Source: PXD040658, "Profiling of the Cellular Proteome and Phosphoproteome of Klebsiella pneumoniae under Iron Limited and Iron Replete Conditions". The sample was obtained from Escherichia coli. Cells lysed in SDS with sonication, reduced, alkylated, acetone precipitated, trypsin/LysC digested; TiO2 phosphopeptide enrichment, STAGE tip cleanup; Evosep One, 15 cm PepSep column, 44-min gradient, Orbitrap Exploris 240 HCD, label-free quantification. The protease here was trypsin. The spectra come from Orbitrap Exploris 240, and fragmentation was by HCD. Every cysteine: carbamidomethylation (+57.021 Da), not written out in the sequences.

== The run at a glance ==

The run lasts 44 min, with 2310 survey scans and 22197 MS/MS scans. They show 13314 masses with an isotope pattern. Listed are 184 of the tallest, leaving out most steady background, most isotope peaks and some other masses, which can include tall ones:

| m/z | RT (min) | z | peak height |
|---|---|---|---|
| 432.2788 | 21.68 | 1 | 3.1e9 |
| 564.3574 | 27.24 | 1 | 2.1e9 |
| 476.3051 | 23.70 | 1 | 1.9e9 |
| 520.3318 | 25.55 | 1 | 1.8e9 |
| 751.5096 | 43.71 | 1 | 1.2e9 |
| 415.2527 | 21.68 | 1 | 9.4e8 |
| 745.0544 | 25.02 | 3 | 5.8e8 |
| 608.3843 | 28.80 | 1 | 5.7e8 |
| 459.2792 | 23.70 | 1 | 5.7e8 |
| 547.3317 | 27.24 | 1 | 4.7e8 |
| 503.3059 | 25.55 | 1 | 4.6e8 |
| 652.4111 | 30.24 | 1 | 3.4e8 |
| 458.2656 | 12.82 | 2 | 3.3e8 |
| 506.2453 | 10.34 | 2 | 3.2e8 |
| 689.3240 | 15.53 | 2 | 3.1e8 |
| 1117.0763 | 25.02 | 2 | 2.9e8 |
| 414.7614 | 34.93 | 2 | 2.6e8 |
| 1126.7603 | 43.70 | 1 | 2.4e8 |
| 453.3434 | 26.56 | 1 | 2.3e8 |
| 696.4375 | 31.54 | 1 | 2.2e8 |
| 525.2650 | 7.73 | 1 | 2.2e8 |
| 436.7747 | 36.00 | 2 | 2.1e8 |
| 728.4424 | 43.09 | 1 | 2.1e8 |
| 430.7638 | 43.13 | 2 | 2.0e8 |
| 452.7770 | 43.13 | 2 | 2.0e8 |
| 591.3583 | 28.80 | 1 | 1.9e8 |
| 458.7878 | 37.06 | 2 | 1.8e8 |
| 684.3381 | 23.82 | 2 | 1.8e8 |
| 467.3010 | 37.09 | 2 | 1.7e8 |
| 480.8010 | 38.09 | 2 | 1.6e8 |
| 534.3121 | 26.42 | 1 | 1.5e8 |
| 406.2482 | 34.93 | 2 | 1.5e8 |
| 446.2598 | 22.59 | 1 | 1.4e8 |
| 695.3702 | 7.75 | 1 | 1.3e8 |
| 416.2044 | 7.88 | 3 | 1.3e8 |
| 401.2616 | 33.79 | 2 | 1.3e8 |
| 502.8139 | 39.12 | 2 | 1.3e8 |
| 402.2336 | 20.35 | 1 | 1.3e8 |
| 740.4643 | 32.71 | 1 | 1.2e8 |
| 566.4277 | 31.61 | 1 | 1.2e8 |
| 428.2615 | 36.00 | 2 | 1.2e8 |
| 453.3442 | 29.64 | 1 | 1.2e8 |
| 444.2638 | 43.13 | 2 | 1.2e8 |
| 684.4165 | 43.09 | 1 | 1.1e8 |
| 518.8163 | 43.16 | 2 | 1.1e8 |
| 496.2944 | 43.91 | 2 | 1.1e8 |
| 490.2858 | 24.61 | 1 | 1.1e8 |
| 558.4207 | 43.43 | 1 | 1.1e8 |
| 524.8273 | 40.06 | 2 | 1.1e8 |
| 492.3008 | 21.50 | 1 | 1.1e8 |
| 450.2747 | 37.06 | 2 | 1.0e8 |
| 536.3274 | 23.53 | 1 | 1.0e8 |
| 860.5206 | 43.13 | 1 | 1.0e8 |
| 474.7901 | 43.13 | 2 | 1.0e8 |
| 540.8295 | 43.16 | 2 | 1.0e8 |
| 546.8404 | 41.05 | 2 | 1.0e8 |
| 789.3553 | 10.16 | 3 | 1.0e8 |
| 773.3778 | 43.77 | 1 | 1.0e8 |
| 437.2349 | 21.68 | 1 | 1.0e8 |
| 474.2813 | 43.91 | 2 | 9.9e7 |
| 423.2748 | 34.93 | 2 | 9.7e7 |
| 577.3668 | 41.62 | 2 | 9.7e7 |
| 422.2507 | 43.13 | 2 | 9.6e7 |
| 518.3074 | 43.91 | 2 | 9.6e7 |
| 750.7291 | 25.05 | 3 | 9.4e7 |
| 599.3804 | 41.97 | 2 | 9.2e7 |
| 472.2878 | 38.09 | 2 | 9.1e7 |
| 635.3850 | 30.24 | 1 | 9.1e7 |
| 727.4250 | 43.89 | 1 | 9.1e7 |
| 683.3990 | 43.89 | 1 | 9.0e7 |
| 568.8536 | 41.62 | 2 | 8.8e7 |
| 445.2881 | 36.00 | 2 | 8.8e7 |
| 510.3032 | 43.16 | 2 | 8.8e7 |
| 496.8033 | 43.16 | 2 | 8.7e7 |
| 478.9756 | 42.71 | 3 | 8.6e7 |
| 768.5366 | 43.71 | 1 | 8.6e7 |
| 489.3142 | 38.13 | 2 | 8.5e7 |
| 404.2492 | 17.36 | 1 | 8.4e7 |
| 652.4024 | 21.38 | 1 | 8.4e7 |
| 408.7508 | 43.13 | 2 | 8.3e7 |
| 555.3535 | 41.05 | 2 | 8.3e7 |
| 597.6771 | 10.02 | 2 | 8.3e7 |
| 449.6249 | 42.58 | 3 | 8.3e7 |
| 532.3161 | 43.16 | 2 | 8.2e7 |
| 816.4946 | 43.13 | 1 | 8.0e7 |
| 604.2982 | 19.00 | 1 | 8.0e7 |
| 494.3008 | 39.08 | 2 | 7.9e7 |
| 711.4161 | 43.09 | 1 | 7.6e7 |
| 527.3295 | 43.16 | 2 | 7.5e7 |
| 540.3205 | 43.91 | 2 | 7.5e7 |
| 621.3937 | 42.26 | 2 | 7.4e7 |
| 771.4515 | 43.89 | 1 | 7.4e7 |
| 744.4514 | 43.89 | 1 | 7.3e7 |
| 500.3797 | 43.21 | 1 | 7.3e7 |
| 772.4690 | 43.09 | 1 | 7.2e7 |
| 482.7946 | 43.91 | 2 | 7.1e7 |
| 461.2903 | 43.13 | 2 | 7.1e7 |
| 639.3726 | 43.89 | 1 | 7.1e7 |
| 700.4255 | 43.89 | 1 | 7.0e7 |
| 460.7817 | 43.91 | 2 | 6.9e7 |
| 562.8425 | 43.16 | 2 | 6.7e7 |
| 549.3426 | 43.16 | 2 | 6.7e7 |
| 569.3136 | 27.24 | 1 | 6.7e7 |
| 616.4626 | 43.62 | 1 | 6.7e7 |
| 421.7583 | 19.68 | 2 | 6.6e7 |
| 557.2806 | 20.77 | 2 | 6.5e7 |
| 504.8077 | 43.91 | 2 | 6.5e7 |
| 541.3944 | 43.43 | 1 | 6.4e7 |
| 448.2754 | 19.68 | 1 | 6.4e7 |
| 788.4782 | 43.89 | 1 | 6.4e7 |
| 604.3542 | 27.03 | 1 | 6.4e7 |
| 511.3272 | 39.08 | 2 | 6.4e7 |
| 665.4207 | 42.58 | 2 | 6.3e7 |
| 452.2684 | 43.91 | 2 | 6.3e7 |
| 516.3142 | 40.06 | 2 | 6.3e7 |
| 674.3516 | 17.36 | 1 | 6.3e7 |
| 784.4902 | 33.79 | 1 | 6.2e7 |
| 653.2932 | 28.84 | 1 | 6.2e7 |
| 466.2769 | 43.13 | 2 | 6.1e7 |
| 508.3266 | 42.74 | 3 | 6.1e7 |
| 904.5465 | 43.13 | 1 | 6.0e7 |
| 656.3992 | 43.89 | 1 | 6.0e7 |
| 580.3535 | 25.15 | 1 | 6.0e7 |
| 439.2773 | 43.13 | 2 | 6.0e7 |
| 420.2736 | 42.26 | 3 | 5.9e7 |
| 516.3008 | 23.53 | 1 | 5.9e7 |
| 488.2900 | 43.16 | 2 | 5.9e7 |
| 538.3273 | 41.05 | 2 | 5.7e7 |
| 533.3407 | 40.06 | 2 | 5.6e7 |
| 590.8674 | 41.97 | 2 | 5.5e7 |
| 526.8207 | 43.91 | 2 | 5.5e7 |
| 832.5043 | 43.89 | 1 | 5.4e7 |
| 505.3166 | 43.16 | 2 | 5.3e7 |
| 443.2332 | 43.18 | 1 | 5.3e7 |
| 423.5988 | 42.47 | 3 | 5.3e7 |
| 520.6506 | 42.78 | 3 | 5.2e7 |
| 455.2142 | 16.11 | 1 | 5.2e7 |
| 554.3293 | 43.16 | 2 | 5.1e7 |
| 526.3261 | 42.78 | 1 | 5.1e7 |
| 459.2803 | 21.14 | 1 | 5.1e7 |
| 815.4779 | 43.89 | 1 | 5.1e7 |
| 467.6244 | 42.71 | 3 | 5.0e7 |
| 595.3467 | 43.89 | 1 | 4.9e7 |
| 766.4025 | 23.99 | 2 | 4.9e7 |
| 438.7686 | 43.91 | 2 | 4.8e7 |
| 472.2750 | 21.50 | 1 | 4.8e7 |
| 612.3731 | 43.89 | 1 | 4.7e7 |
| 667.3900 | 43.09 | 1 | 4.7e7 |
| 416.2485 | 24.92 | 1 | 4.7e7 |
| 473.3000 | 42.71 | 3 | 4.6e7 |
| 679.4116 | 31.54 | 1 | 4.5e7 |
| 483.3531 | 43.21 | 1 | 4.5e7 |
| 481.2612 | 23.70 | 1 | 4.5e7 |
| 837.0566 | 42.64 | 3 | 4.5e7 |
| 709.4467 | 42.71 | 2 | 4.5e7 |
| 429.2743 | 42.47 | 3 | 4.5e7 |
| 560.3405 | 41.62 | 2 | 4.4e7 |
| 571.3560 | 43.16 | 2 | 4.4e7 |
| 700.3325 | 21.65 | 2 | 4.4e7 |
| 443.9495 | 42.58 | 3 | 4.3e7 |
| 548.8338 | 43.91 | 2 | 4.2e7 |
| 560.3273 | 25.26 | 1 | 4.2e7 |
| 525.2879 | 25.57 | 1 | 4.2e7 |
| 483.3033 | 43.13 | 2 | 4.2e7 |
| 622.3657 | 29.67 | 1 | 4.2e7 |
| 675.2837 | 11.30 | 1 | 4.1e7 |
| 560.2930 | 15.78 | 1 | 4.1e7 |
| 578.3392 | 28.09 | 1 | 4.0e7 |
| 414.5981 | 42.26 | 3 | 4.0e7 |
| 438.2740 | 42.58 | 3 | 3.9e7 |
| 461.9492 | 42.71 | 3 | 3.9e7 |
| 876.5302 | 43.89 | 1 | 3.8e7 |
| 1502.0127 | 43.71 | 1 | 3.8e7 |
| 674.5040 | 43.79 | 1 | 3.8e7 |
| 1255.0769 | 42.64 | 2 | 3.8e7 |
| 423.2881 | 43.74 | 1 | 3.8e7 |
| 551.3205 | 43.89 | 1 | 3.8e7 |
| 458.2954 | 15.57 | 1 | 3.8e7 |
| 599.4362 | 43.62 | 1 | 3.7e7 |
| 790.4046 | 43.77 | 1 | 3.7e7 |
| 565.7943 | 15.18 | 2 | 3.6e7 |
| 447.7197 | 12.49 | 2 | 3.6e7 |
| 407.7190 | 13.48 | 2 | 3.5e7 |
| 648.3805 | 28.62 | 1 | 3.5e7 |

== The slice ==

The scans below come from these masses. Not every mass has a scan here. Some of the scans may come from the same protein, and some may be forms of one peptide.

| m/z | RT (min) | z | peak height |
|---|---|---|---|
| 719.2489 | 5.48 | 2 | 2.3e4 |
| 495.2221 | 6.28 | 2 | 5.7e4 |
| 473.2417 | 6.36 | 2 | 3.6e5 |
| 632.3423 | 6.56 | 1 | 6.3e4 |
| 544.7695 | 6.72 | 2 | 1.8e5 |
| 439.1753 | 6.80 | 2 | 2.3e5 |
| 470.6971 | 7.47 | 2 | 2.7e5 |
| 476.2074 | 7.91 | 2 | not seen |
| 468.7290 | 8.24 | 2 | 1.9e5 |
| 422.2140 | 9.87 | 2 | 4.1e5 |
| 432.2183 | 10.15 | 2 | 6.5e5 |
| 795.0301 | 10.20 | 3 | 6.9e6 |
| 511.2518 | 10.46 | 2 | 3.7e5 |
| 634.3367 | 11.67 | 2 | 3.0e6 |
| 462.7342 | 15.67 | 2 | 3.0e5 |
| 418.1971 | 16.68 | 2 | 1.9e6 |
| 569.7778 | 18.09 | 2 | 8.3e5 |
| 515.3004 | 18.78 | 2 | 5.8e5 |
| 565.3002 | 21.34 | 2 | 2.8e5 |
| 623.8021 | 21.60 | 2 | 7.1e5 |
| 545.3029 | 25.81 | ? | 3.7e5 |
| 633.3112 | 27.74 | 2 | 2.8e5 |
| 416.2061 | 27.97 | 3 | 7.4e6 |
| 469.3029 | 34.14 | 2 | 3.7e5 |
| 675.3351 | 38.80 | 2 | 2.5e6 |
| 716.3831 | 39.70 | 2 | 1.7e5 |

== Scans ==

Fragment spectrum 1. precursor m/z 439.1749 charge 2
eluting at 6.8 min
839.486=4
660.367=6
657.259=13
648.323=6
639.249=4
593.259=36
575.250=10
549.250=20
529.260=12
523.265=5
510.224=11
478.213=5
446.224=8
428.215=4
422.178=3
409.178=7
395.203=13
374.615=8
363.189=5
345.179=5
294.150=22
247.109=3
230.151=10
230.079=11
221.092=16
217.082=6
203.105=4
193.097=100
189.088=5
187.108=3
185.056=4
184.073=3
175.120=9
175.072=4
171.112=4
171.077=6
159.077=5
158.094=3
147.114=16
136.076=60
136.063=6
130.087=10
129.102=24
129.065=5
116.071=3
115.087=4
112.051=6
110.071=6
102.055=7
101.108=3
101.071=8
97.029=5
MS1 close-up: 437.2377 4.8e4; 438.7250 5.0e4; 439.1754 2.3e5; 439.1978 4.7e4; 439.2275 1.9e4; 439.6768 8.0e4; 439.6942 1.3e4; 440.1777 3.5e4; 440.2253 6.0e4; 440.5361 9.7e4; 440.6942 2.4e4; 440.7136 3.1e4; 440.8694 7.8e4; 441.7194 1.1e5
Sequence: GYM(ox)TDM(ox)K
Certainty: very high
Also possible: none close
Labelled peaks: 193.097 -> a2; 136.076 -> immonium Y; 593.259 -> y5-CH4SO; 129.102 -> y1-H2O; 294.150 -> y2; 221.092 -> b2; 147.114 -> y1; 657.259 -> y5; 510.224 -> y4; 130.087 -> y1-NH3; 230.151 -> y2-CH4SO; 446.224 -> y4-CH4SO; 409.178 -> y3; 217.082 -> internal-TD; 345.179 -> y3-CH4SO; 189.088 -> internal-TD-CO; 639.249 -> y5-H2O; 101.108 -> immonium K
Probably mixed in: NDVADSEK, charge 2, m/z 439.20; its peaks: 230.079 -> b2; 363.189 -> y3; 478.213 -> y4; 549.250 -> y5; 648.323 -> y6

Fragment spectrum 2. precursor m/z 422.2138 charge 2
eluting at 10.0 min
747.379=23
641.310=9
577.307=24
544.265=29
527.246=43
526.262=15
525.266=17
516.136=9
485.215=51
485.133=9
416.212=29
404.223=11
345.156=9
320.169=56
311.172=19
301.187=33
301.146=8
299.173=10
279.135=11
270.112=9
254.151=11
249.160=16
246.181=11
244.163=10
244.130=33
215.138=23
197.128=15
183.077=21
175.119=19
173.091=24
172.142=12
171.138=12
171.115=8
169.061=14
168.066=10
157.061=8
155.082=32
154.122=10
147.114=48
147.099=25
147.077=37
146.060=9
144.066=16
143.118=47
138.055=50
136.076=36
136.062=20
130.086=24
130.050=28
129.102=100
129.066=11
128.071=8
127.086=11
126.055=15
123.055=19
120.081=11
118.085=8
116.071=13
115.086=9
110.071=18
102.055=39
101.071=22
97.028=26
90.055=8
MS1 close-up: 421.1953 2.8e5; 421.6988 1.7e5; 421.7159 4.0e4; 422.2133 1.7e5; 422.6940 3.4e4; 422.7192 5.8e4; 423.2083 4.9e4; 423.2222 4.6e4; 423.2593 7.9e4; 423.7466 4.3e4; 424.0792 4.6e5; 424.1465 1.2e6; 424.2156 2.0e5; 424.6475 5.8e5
Sequence: EGLQDGPK
Certainty: very high
Also possible: none close
Labelled peaks: 129.102 -> y1-H2O; 147.114 -> y1; 527.246 -> y5-NH3; 102.055 -> a1; 301.187 -> y3; 544.265 -> y5; 416.212 -> y4; 130.086 -> y1-NH3; 101.071 -> immonium Q; 526.262 -> y5-H2O; 169.061 -> b2-H2O; 244.163 -> y2

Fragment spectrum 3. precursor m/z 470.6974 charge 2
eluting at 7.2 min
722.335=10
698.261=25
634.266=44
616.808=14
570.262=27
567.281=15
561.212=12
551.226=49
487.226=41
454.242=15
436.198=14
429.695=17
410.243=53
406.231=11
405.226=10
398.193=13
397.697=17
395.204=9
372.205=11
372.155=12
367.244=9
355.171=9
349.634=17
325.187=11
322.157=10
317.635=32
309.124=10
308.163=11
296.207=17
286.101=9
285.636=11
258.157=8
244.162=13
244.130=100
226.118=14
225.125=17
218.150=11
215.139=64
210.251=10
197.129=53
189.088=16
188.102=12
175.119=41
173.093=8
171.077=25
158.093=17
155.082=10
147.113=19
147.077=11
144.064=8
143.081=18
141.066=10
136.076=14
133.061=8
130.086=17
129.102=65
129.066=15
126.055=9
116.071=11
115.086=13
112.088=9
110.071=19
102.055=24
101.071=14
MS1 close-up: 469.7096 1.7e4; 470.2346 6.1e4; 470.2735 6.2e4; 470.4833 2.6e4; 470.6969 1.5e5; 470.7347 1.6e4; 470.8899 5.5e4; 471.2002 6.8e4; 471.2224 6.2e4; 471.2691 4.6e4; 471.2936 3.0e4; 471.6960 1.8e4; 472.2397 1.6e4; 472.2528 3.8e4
Sequence: ELM(ox)DNM(ox)R
Certainty: very high
Also possible: none close
Labelled peaks: 215.139 -> a2; 551.226 -> y4; 634.266 -> y5-CH4SO; 175.119 -> y1; 487.226 -> y4-CH4SO; 317.635 -> y5-CH4SO 2+; 698.261 -> y5; 102.055 -> a1; 349.634 -> y5 2+; 225.125 -> b2-H2O; 158.093 -> y1-NH3; 436.198 -> y3; 322.157 -> y2; 112.088 -> immonium R-NH3; 258.157 -> y2-CH4SO

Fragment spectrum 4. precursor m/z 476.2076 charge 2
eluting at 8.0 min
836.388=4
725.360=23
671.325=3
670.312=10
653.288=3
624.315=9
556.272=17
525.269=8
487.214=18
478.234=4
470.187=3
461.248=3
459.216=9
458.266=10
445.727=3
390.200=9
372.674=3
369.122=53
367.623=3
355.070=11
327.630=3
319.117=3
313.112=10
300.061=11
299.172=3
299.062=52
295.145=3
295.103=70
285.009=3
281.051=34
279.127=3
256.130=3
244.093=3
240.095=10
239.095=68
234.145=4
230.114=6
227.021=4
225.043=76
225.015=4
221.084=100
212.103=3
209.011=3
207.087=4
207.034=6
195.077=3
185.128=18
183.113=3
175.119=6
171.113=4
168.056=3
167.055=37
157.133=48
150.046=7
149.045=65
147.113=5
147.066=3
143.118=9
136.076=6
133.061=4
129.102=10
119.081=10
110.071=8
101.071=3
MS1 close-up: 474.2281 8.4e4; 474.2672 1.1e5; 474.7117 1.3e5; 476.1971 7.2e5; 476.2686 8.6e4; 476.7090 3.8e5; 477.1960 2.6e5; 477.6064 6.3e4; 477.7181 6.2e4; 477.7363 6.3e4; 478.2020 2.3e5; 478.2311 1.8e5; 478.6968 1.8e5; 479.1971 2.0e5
Sequence: unidentified

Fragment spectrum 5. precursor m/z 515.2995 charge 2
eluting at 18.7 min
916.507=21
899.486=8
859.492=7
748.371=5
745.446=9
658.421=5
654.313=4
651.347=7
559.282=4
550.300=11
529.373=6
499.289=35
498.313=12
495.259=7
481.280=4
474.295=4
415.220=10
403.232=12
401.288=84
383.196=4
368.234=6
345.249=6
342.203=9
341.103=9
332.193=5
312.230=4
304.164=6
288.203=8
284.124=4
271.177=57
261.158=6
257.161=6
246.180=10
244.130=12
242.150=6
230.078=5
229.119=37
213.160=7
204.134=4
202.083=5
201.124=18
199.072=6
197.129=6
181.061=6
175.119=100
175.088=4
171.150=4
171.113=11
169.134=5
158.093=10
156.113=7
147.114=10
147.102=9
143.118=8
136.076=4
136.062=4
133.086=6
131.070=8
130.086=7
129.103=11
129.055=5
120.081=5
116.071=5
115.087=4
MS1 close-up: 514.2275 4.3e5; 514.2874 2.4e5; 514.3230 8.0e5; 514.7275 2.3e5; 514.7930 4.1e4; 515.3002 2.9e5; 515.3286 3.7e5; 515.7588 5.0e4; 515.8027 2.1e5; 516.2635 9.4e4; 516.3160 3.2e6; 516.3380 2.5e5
Sequence: LGNSEALVVK
Certainty: very high
Also possible: none close
Labelled peaks: 916.507 -> y9; 129.103 -> y1-H2O; 171.113 -> b2; 147.114 -> y1; 246.180 -> y2; 745.446 -> y7; 899.486 -> y9-NH3; 143.118 -> a2; 859.492 -> y8; 130.086 -> y1-NH3; 529.373 -> y5; 257.161 -> a3; 345.249 -> y3; 658.421 -> y6

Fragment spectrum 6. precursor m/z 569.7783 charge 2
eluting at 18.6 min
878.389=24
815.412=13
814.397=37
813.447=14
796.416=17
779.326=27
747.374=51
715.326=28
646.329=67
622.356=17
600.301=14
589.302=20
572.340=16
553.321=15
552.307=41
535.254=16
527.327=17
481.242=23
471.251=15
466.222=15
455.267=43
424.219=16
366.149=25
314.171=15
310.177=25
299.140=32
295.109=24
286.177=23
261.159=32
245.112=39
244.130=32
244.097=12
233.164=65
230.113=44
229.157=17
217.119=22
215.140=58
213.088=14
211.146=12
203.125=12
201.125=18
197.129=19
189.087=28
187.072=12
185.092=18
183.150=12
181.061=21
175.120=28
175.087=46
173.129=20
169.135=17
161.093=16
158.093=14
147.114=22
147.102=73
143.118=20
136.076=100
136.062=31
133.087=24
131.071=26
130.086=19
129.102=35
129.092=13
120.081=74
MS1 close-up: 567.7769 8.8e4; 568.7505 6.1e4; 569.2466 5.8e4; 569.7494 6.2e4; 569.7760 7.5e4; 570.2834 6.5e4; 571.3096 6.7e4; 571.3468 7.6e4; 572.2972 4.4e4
Sequence: IFVDEGPSM(ox)K
Certainty: very low
Also possible: none close
Labelled peaks: 120.081 -> immonium F; 233.164 -> a2; 814.397 -> y8-CH4SO; 129.102 -> y1-H2O; 261.159 -> b2; 715.326 -> y7-CH4SO; 779.326 -> y7; 878.389 -> y8; 147.114 -> y1; 130.086 -> y1-NH3; 535.254 -> y5; 600.301 -> y6-CH4SO

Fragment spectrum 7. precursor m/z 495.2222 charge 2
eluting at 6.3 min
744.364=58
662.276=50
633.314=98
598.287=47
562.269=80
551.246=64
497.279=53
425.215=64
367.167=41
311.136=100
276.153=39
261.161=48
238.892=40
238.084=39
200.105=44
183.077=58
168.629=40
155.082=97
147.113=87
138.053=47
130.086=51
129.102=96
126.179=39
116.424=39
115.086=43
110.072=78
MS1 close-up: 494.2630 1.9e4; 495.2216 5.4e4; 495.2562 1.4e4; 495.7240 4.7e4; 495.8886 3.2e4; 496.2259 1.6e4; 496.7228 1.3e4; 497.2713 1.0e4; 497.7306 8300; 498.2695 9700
Sequence: (pyro)-QAQQM(ox)QEK
Certainty: very high
Also possible: none close
Labelled peaks: 311.136 -> b3; 155.082 -> a2; 129.102 -> y1-H2O; 147.113 -> y1; 551.246 -> y4; 183.077 -> b2; 130.086 -> y1-NH3; 662.276 -> y5-NH3; 276.153 -> y2

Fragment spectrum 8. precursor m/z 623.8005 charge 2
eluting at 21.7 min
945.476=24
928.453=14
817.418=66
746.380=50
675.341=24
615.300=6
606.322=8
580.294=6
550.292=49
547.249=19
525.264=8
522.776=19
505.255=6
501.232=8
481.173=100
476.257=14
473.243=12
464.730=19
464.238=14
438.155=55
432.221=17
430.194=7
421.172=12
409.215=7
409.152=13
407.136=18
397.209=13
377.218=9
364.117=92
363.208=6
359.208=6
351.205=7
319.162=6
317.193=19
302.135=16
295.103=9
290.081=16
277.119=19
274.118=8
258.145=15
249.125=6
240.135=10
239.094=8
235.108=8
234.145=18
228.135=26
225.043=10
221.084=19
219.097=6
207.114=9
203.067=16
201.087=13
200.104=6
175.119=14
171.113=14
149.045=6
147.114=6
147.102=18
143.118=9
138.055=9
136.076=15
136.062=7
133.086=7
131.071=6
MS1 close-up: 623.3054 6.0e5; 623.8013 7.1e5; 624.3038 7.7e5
Sequence: SDVQAAKDDAAR
Certainty: high
Also possible: none close
Labelled peaks: 817.418 -> y8; 746.380 -> y7; 945.476 -> y9; 675.341 -> y6; 317.193 -> y3; 547.249 -> y5; 464.730 -> y9-NH3 2+; 522.776 -> y10 2+; 432.221 -> y4; 302.135 -> b3; 203.067 -> b2; 928.453 -> y9-NH3; 464.238 -> y9-H2O 2+; 175.119 -> y1; 473.243 -> y9 2+; 501.232 -> b5; 409.215 -> y8 2+; 430.194 -> b4; 580.294 -> y11 2+

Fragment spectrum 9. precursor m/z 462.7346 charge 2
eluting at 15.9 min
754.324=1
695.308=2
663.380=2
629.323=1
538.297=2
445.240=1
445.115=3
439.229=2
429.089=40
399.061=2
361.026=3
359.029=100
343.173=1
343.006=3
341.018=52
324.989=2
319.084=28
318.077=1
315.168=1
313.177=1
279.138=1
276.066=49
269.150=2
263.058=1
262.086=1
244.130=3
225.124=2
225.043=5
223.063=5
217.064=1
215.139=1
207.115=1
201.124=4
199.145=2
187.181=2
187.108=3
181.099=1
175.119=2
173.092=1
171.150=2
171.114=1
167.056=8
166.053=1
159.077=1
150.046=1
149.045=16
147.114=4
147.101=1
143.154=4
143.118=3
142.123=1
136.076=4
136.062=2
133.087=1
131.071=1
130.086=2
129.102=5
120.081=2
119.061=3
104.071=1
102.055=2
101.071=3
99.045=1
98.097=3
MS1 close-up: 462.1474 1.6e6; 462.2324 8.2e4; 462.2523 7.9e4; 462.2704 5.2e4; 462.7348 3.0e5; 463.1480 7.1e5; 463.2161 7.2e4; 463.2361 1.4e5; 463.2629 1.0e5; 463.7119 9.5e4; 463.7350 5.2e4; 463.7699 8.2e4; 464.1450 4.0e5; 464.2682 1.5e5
Sequence: M(ox)NFQQLK
Certainty: high
Also possible: none close
Labelled peaks: 129.102 -> y1-H2O; 147.114 -> y1; 101.071 -> immonium Q; 130.086 -> y1-NH3; 120.081 -> immonium F; 663.380 -> y5; 262.086 -> b2

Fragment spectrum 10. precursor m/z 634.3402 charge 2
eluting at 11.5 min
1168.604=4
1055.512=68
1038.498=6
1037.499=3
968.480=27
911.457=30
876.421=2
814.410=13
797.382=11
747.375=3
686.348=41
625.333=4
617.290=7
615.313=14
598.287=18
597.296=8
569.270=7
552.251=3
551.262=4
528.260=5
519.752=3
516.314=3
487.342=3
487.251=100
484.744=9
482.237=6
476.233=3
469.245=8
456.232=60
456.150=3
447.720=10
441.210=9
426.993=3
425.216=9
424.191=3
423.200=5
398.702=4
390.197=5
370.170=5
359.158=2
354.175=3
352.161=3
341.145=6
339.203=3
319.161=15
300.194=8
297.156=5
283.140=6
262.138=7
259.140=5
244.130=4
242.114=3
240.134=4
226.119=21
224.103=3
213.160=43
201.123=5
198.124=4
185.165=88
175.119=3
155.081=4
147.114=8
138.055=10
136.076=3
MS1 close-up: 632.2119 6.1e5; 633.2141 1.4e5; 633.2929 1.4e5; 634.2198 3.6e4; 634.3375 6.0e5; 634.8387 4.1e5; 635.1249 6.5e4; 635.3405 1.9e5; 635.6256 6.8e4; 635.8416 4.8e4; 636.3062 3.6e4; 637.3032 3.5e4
Sequence: VLSGPQAQPAGDK
Certainty: high
Also possible: none close
Labelled peaks: 487.251 -> y5; 185.165 -> a2; 1055.512 -> y11; 456.232 -> y9 2+; 213.160 -> b2; 686.348 -> y7; 911.457 -> y9; 968.480 -> y10; 226.119 -> internal-PQ; 598.287 -> y6-NH3; 319.161 -> y3; 615.313 -> y6; 814.410 -> y8; 797.382 -> y8-NH3; 447.720 -> y9-NH3 2+; 484.744 -> y10 2+; 425.216 -> internal-PQAQ; 597.296 -> y6-H2O; 469.245 -> y5-H2O; 300.194 -> b3; 147.114 -> y1; 262.138 -> y2; 283.140 -> internal-GPQ; 341.145 -> internal-PAGD; 390.197 -> y4; 297.156 -> internal-PQA; 370.170 -> internal-SGPQ; 528.260 -> y11 2+; 201.123 -> internal-LS; 155.081 -> internal-GP; 1168.604 -> y12; 625.333 -> precursor-H2O 2+; 244.130 -> y2-H2O; 198.124 -> internal-PQ-CO; 398.702 -> y8-H2O 2+; 339.203 -> b4-H2O; 354.175 -> internal-GPQA; 224.103 -> internal-SGP-H2O; 476.233 -> y10-NH3 2+; 519.752 -> y11-NH3 2+; 1037.499 -> y11-H2O; 242.114 -> internal-SGP

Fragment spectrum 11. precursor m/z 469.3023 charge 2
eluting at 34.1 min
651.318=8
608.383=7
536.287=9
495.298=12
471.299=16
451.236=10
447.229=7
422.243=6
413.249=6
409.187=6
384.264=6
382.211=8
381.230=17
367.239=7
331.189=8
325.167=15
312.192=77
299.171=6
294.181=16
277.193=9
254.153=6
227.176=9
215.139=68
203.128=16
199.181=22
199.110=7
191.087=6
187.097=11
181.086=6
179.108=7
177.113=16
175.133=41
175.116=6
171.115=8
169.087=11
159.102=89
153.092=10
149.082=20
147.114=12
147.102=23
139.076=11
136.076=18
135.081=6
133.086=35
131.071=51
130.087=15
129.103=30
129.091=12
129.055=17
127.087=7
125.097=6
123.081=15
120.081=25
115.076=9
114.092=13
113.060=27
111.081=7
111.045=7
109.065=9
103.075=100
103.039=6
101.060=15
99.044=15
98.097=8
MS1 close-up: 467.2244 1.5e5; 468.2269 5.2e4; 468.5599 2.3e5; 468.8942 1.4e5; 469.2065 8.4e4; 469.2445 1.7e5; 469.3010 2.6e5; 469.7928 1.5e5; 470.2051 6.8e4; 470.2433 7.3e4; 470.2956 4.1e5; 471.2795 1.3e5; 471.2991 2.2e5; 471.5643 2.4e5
Sequence: no reliable match

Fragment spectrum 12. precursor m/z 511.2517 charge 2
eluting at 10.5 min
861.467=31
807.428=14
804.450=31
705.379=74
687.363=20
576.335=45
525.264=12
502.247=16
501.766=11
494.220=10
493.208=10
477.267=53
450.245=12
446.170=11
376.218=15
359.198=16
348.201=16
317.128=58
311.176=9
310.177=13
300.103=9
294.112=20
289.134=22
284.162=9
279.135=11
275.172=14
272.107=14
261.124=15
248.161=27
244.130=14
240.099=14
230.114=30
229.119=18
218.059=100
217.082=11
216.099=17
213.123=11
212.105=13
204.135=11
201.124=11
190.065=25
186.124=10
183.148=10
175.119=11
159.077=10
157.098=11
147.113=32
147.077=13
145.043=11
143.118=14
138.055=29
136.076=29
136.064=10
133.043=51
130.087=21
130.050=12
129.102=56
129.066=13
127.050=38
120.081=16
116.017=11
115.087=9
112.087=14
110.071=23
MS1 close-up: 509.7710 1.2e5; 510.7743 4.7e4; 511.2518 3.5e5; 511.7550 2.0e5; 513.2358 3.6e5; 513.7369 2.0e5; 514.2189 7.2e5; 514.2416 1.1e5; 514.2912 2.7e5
Sequence: CGVEVTQTK
Certainty: very high
Also possible: none close
Labelled peaks: 218.059 -> b2; 705.379 -> y6; 317.128 -> b3; 129.102 -> y1-H2O; 477.267 -> y4; 133.043 -> a1; 576.335 -> y5; 147.113 -> y1; 804.450 -> y7; 861.467 -> y8; 230.114 -> internal-TQ; 248.161 -> y2; 190.065 -> a2; 289.134 -> a3; 130.087 -> y1-NH3; 687.363 -> y6-H2O; 229.119 -> internal-VE; 502.247 -> precursor-H2O 2+; 376.218 -> y3; 212.105 -> internal-TQ-H2O; 201.124 -> internal-VT; 446.170 -> b4; 157.098 -> internal-GV

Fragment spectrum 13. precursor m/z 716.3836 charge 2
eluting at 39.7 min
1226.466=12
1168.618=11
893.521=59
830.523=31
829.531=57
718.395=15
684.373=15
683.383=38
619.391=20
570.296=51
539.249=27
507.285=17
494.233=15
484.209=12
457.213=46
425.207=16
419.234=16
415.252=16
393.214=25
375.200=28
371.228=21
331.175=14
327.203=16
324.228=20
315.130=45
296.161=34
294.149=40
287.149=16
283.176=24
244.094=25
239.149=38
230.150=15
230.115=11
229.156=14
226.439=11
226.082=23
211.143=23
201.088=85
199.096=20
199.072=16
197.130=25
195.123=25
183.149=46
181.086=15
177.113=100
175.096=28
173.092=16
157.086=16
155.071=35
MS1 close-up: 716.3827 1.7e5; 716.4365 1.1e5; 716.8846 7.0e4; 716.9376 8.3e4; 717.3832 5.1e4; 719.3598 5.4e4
Sequence: (pyro)-QIAENPILLYM(ox)K
Certainty: very high
Also possible: none close
Labelled peaks: 893.521 -> y7; 570.296 -> y4; 457.213 -> y3; 315.130 -> internal-AEN; 294.149 -> y2; 683.383 -> y5; 296.161 -> b3; 539.249 -> b5; 393.214 -> y3-CH4SO; 197.130 -> a2; 324.228 -> internal-PIL; 425.207 -> b4; 230.150 -> y2-CH4SO

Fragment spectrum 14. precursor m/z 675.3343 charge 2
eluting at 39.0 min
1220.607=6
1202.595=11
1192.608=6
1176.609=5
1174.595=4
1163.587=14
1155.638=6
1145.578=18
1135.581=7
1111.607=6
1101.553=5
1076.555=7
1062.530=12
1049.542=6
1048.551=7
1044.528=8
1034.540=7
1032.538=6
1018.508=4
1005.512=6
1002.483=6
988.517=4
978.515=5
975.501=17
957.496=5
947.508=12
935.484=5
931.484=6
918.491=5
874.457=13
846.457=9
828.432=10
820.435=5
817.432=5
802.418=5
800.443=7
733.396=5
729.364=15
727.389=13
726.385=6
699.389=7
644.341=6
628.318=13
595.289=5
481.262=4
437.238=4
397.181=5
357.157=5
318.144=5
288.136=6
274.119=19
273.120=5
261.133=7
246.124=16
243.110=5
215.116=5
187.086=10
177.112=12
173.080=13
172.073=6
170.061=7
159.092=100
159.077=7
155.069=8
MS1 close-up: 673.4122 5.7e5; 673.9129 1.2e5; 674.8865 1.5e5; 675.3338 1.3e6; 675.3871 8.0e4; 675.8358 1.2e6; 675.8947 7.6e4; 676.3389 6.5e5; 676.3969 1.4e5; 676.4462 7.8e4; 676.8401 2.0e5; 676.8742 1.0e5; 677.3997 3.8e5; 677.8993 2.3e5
Sequence: DANAKPSAWSFR
Certainty: low
Also possible: none close
Labelled peaks: 159.092 -> immonium W; 1145.578 -> y10-H2O; 1163.587 -> y10; 159.077 -> a2; 1032.538 -> y9-NH3; 1049.542 -> y9; 978.515 -> y8; 273.120 -> a3; 595.289 -> y4

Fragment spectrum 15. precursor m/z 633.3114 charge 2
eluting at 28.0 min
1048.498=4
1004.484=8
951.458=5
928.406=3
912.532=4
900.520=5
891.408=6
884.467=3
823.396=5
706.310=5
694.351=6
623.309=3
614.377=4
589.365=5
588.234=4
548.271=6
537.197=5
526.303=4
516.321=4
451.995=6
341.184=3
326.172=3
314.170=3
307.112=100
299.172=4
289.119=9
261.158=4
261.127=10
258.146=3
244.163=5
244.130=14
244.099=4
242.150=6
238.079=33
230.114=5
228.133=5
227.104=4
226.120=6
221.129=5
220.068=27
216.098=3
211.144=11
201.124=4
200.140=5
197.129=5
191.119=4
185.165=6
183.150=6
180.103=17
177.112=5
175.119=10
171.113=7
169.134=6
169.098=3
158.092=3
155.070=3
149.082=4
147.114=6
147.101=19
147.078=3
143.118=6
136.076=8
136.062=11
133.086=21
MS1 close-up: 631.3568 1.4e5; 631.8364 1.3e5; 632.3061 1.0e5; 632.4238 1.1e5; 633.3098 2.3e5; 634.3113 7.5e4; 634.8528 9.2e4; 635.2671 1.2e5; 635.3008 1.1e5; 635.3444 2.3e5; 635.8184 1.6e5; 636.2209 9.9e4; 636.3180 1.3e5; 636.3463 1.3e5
Sequence: no peptide assigned

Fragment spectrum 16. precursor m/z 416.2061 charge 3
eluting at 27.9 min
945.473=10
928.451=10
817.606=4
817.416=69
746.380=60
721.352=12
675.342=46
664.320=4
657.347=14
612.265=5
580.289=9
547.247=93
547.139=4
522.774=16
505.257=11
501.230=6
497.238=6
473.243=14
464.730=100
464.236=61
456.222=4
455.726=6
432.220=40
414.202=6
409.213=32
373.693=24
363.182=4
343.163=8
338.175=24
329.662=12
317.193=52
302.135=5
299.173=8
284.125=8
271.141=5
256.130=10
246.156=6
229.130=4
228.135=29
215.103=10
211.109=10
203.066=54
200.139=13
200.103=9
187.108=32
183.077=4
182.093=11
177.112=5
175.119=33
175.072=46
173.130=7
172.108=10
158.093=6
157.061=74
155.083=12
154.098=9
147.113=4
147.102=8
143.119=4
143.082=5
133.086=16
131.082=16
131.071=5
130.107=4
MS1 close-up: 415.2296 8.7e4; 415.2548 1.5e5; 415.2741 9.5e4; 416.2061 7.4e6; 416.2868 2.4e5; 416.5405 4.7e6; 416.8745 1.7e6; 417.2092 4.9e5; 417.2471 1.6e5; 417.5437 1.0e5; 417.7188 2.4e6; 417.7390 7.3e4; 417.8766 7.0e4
Same neutral mass as scan 8, at another charge, but 6 min later. Shared peaks include that scan's y6, y7, y8, y8 2+, y9, y9 2+, y10 2+ and y11 2+.
Sequence: SDVQAAKDDAAR
Certainty: very high
Also possible: none close
Labelled peaks: 464.730 -> y9-NH3 2+; 547.247 -> y5; 817.416 -> y8; 464.236 -> y9-H2O 2+; 746.380 -> y7; 203.066 -> b2; 317.193 -> y3; 175.072 -> a2; 675.342 -> y6; 432.220 -> y4; 175.119 -> y1; 187.108 -> internal-DV-CO; 409.213 -> y8 2+; 228.135 -> internal-VQ; 338.175 -> y6 2+; 373.693 -> y7 2+; 522.774 -> y10 2+; 473.243 -> y9 2+; 200.139 -> internal-AK; 329.662 -> y6-NH3 2+; 172.108 -> internal-QA-CO; 928.451 -> y9-NH3; 945.473 -> y9; 215.103 -> internal-DV; 200.103 -> internal-QA; 580.289 -> y11 2+; 299.173 -> internal-VQA; 343.163 -> internal-DVQ; 284.125 -> b3-H2O; 158.093 -> y1-NH3; 246.156 -> y2; 501.230 -> b5; 271.141 -> internal-QAA; 143.082 -> internal-AA; 302.135 -> b3; 229.130 -> y2-NH3

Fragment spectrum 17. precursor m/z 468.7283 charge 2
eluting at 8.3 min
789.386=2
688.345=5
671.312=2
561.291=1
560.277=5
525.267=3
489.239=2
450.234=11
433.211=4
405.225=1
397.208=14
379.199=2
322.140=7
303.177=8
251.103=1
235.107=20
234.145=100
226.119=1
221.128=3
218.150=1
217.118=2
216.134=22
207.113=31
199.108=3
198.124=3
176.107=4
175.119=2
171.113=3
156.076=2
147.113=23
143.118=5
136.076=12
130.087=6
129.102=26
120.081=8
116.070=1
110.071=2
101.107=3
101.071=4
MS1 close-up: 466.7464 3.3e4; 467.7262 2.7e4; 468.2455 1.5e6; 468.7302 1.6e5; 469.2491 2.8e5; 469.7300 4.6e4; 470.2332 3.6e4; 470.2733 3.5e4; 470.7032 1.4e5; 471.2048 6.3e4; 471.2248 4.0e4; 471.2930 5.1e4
Sequence: FTQAADQR
Certainty: high
Also possible: none close
Labelled peaks: 120.081 -> immonium F; 303.177 -> y2; 560.277 -> y5; 688.345 -> y6; 101.071 -> immonium Q; 221.128 -> a2; 671.312 -> y6-NH3; 789.386 -> y7; 175.119 -> y1; 489.239 -> y4

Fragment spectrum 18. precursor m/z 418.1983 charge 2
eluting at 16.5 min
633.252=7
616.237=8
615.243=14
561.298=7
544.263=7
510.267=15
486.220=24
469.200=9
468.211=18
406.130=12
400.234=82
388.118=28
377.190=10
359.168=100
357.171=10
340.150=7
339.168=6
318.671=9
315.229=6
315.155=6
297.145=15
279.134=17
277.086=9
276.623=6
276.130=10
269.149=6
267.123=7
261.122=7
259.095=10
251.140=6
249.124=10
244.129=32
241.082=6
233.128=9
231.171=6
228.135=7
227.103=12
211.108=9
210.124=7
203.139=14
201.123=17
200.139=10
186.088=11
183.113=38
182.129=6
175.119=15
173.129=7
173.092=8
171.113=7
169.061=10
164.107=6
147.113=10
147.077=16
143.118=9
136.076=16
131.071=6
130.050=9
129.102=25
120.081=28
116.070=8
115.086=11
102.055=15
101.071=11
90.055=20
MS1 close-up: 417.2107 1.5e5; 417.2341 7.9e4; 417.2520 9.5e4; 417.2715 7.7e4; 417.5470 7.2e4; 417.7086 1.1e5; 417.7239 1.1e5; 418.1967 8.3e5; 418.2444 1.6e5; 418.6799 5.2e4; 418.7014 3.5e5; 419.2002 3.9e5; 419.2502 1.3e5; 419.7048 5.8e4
Sequence: QVEEM(ox)LA
Certainty: very high
Also possible: none close
Labelled peaks: 388.118 -> internal-EEM(ox)-H2O; 486.220 -> b4; 90.055 -> y1; 468.211 -> b4-H2O; 102.055 -> immonium E; 615.243 -> b5-H2O; 203.139 -> y2; 406.130 -> internal-EEM(ox); 101.071 -> a1; 200.139 -> a2; 211.108 -> b2-NH3; 340.150 -> b3-NH3; 633.252 -> b5; 228.135 -> b2; 210.124 -> b2-H2O; 544.263 -> y5-CH4SO; 339.168 -> b3-H2O

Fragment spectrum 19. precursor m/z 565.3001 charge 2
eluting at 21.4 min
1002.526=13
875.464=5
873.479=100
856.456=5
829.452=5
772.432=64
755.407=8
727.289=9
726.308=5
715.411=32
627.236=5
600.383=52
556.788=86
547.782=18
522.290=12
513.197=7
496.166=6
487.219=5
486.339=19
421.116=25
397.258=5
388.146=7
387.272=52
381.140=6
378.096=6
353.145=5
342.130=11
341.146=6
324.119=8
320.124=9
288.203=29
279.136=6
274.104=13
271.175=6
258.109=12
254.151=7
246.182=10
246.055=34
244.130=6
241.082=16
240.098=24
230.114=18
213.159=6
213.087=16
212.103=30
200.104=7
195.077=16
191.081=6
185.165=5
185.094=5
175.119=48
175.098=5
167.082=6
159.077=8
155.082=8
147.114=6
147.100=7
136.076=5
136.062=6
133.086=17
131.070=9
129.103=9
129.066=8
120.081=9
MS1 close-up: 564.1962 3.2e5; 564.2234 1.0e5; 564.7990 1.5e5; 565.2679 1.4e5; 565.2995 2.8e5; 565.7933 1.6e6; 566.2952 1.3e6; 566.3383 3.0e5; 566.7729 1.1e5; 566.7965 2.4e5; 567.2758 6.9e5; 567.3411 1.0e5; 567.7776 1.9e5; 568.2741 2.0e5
Sequence: QQTGDNVVIR
Certainty: very high
Also possible: none close
Labelled peaks: 873.479 -> y8; 556.788 -> precursor-NH3 2+; 772.432 -> y7; 387.272 -> y3; 600.383 -> y5; 175.119 -> y1; 715.411 -> y6; 212.103 -> internal-QT-H2O; 288.203 -> y2; 240.098 -> b2-NH3; 486.339 -> y4; 230.114 -> internal-QT; 274.104 -> internal-TGD; 755.407 -> y7-NH3; 159.077 -> internal-TG; 513.197 -> b5-NH3; 388.146 -> internal-TGDN; 213.159 -> internal-VI; 271.175 -> y2-NH3; 341.146 -> b3-NH3; 185.165 -> internal-VI-CO; 726.308 -> b7-NH3; 856.456 -> y8-NH3; 627.236 -> b6-NH3

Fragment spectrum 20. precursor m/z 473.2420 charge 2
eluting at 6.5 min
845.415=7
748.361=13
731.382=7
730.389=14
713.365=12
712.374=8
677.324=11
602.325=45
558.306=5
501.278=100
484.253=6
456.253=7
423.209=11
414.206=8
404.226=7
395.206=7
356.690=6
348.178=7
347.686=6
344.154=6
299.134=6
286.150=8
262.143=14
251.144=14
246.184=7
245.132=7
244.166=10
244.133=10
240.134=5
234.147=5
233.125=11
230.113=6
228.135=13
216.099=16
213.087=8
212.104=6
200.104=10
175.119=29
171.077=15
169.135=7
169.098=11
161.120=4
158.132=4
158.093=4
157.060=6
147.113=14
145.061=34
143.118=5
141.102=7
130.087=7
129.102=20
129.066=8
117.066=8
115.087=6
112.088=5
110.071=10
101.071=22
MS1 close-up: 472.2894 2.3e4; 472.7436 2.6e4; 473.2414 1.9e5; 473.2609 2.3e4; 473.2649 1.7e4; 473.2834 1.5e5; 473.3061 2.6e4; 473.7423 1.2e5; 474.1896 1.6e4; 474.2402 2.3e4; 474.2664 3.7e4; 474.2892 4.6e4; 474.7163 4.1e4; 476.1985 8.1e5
Sequence: no peptide assigned

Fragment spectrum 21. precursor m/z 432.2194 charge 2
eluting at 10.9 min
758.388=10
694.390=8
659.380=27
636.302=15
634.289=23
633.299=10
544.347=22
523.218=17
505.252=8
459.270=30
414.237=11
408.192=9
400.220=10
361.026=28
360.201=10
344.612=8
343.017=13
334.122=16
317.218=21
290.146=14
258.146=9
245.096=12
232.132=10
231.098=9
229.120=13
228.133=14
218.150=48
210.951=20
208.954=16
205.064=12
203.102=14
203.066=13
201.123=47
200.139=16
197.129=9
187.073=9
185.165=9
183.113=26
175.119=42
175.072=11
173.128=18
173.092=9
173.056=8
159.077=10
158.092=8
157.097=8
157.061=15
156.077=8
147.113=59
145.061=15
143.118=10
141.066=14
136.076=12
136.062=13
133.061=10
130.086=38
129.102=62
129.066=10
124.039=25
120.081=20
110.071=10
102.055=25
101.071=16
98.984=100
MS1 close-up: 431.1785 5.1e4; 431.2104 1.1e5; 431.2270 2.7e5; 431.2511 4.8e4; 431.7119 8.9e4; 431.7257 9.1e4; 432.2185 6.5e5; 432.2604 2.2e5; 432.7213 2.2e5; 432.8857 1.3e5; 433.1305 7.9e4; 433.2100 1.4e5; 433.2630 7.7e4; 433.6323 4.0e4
Sequence: DGM(ox)NLVAK
Certainty: very high
Also possible: none close
Labelled peaks: 129.102 -> y1-H2O; 147.113 -> y1; 218.150 -> y2; 201.123 -> y2-NH3; 130.086 -> y1-NH3; 544.347 -> y5; 317.218 -> y3; 200.139 -> y2-H2O; 145.061 -> a2; 400.220 -> precursor-CH4SO 2+; 173.056 -> b2

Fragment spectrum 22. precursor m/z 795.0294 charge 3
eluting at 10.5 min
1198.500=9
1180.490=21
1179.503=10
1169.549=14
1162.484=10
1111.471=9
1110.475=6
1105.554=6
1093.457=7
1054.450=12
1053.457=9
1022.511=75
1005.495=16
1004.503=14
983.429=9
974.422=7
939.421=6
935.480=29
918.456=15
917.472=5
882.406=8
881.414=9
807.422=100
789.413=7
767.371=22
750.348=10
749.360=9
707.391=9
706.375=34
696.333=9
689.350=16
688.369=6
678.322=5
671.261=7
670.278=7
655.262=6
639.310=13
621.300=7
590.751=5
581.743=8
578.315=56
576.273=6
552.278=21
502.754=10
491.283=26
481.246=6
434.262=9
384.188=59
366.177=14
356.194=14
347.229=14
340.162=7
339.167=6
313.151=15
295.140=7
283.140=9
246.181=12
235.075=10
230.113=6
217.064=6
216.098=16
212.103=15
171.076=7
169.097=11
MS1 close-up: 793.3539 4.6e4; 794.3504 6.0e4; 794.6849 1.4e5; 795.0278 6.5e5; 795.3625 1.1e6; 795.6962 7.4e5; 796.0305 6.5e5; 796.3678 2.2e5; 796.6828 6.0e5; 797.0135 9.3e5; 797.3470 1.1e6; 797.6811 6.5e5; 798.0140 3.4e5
Sequence: MSCKASGYTFTDYYM(ox)KWVK as its M+1 isotope
Certainty: very low
Also possible: MSCKASGYTFTDYYMKW(ox)VK as its M+1 isotope (very low)
Labelled peaks, taking the likeliest candidate: 246.181 -> y2; 749.360 -> y11 2+; 707.391 -> y5

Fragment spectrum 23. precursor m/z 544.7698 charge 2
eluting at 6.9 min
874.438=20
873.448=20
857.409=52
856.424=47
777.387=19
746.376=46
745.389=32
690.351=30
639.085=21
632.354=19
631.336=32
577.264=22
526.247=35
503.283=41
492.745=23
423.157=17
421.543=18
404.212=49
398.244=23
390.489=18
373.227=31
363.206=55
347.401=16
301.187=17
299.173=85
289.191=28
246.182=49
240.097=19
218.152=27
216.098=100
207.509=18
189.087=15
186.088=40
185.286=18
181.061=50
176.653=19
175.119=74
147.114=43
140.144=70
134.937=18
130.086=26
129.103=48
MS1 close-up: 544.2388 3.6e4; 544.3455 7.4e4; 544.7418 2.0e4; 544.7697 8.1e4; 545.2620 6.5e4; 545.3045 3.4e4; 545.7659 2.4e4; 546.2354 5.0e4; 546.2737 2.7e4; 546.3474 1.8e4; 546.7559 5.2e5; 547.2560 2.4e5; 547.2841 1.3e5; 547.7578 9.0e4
Sequence: SQQNGAVDAAK
Certainty: very high
Also possible: none close
Labelled peaks: 216.098 -> b2; 404.212 -> y4; 129.103 -> y1-H2O; 856.424 -> y9-NH3; 147.114 -> y1; 503.283 -> y5; 745.389 -> y8; 631.336 -> y7; 289.191 -> y3; 218.152 -> y2; 130.086 -> y1-NH3; 492.745 -> y10-NH3 2+; 873.448 -> y9

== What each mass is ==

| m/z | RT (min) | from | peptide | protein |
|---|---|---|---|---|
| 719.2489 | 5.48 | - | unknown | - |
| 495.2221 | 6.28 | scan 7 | (pyro)-QAQQM(ox)QEK | - |
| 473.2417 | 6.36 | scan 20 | unknown | - |
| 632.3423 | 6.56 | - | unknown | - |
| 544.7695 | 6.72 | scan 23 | SQQNGAVDAAK | - |
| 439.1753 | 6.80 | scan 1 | GYM(ox)TDM(ox)K | - |
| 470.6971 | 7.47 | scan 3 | ELM(ox)DNM(ox)R | - |
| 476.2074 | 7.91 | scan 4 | unknown | - |
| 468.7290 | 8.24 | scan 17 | FTQAADQR | - |
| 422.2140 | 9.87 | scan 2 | EGLQDGPK | proP |
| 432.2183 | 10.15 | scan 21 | DGM(ox)NLVAK | - |
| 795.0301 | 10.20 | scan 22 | MSCKASGYTFTDYYM(ox)KWVK as its M+1 isotope (only a guess) | - |
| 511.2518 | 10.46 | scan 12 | CGVEVTQTK | - |
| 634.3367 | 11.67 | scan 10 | VLSGPQAQPAGDK | - |
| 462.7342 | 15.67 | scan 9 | M(ox)NFQQLK | - |
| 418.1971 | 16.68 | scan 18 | QVEEM(ox)LA | - |
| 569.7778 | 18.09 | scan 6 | IFVDEGPSM(ox)K (only a guess) | - |
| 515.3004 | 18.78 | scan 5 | LGNSEALVVK | - |
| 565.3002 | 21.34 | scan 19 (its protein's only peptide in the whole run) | QQTGDNVVIR | sbp (rests on one peptide) |
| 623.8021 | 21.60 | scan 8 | SDVQAAKDDAAR | - |
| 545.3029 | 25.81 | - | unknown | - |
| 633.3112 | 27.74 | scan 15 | unknown | - |
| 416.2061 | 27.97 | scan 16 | SDVQAAKDDAAR | - |
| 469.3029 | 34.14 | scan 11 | unknown | - |
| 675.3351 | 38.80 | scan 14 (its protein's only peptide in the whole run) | DANAKPSAWSFR (uncertain) | yhjG, if the peptide is right (rests on one peptide) |
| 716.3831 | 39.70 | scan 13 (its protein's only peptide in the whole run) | (pyro)-QIAENPILLYM(ox)K | grxD (rests on one peptide) |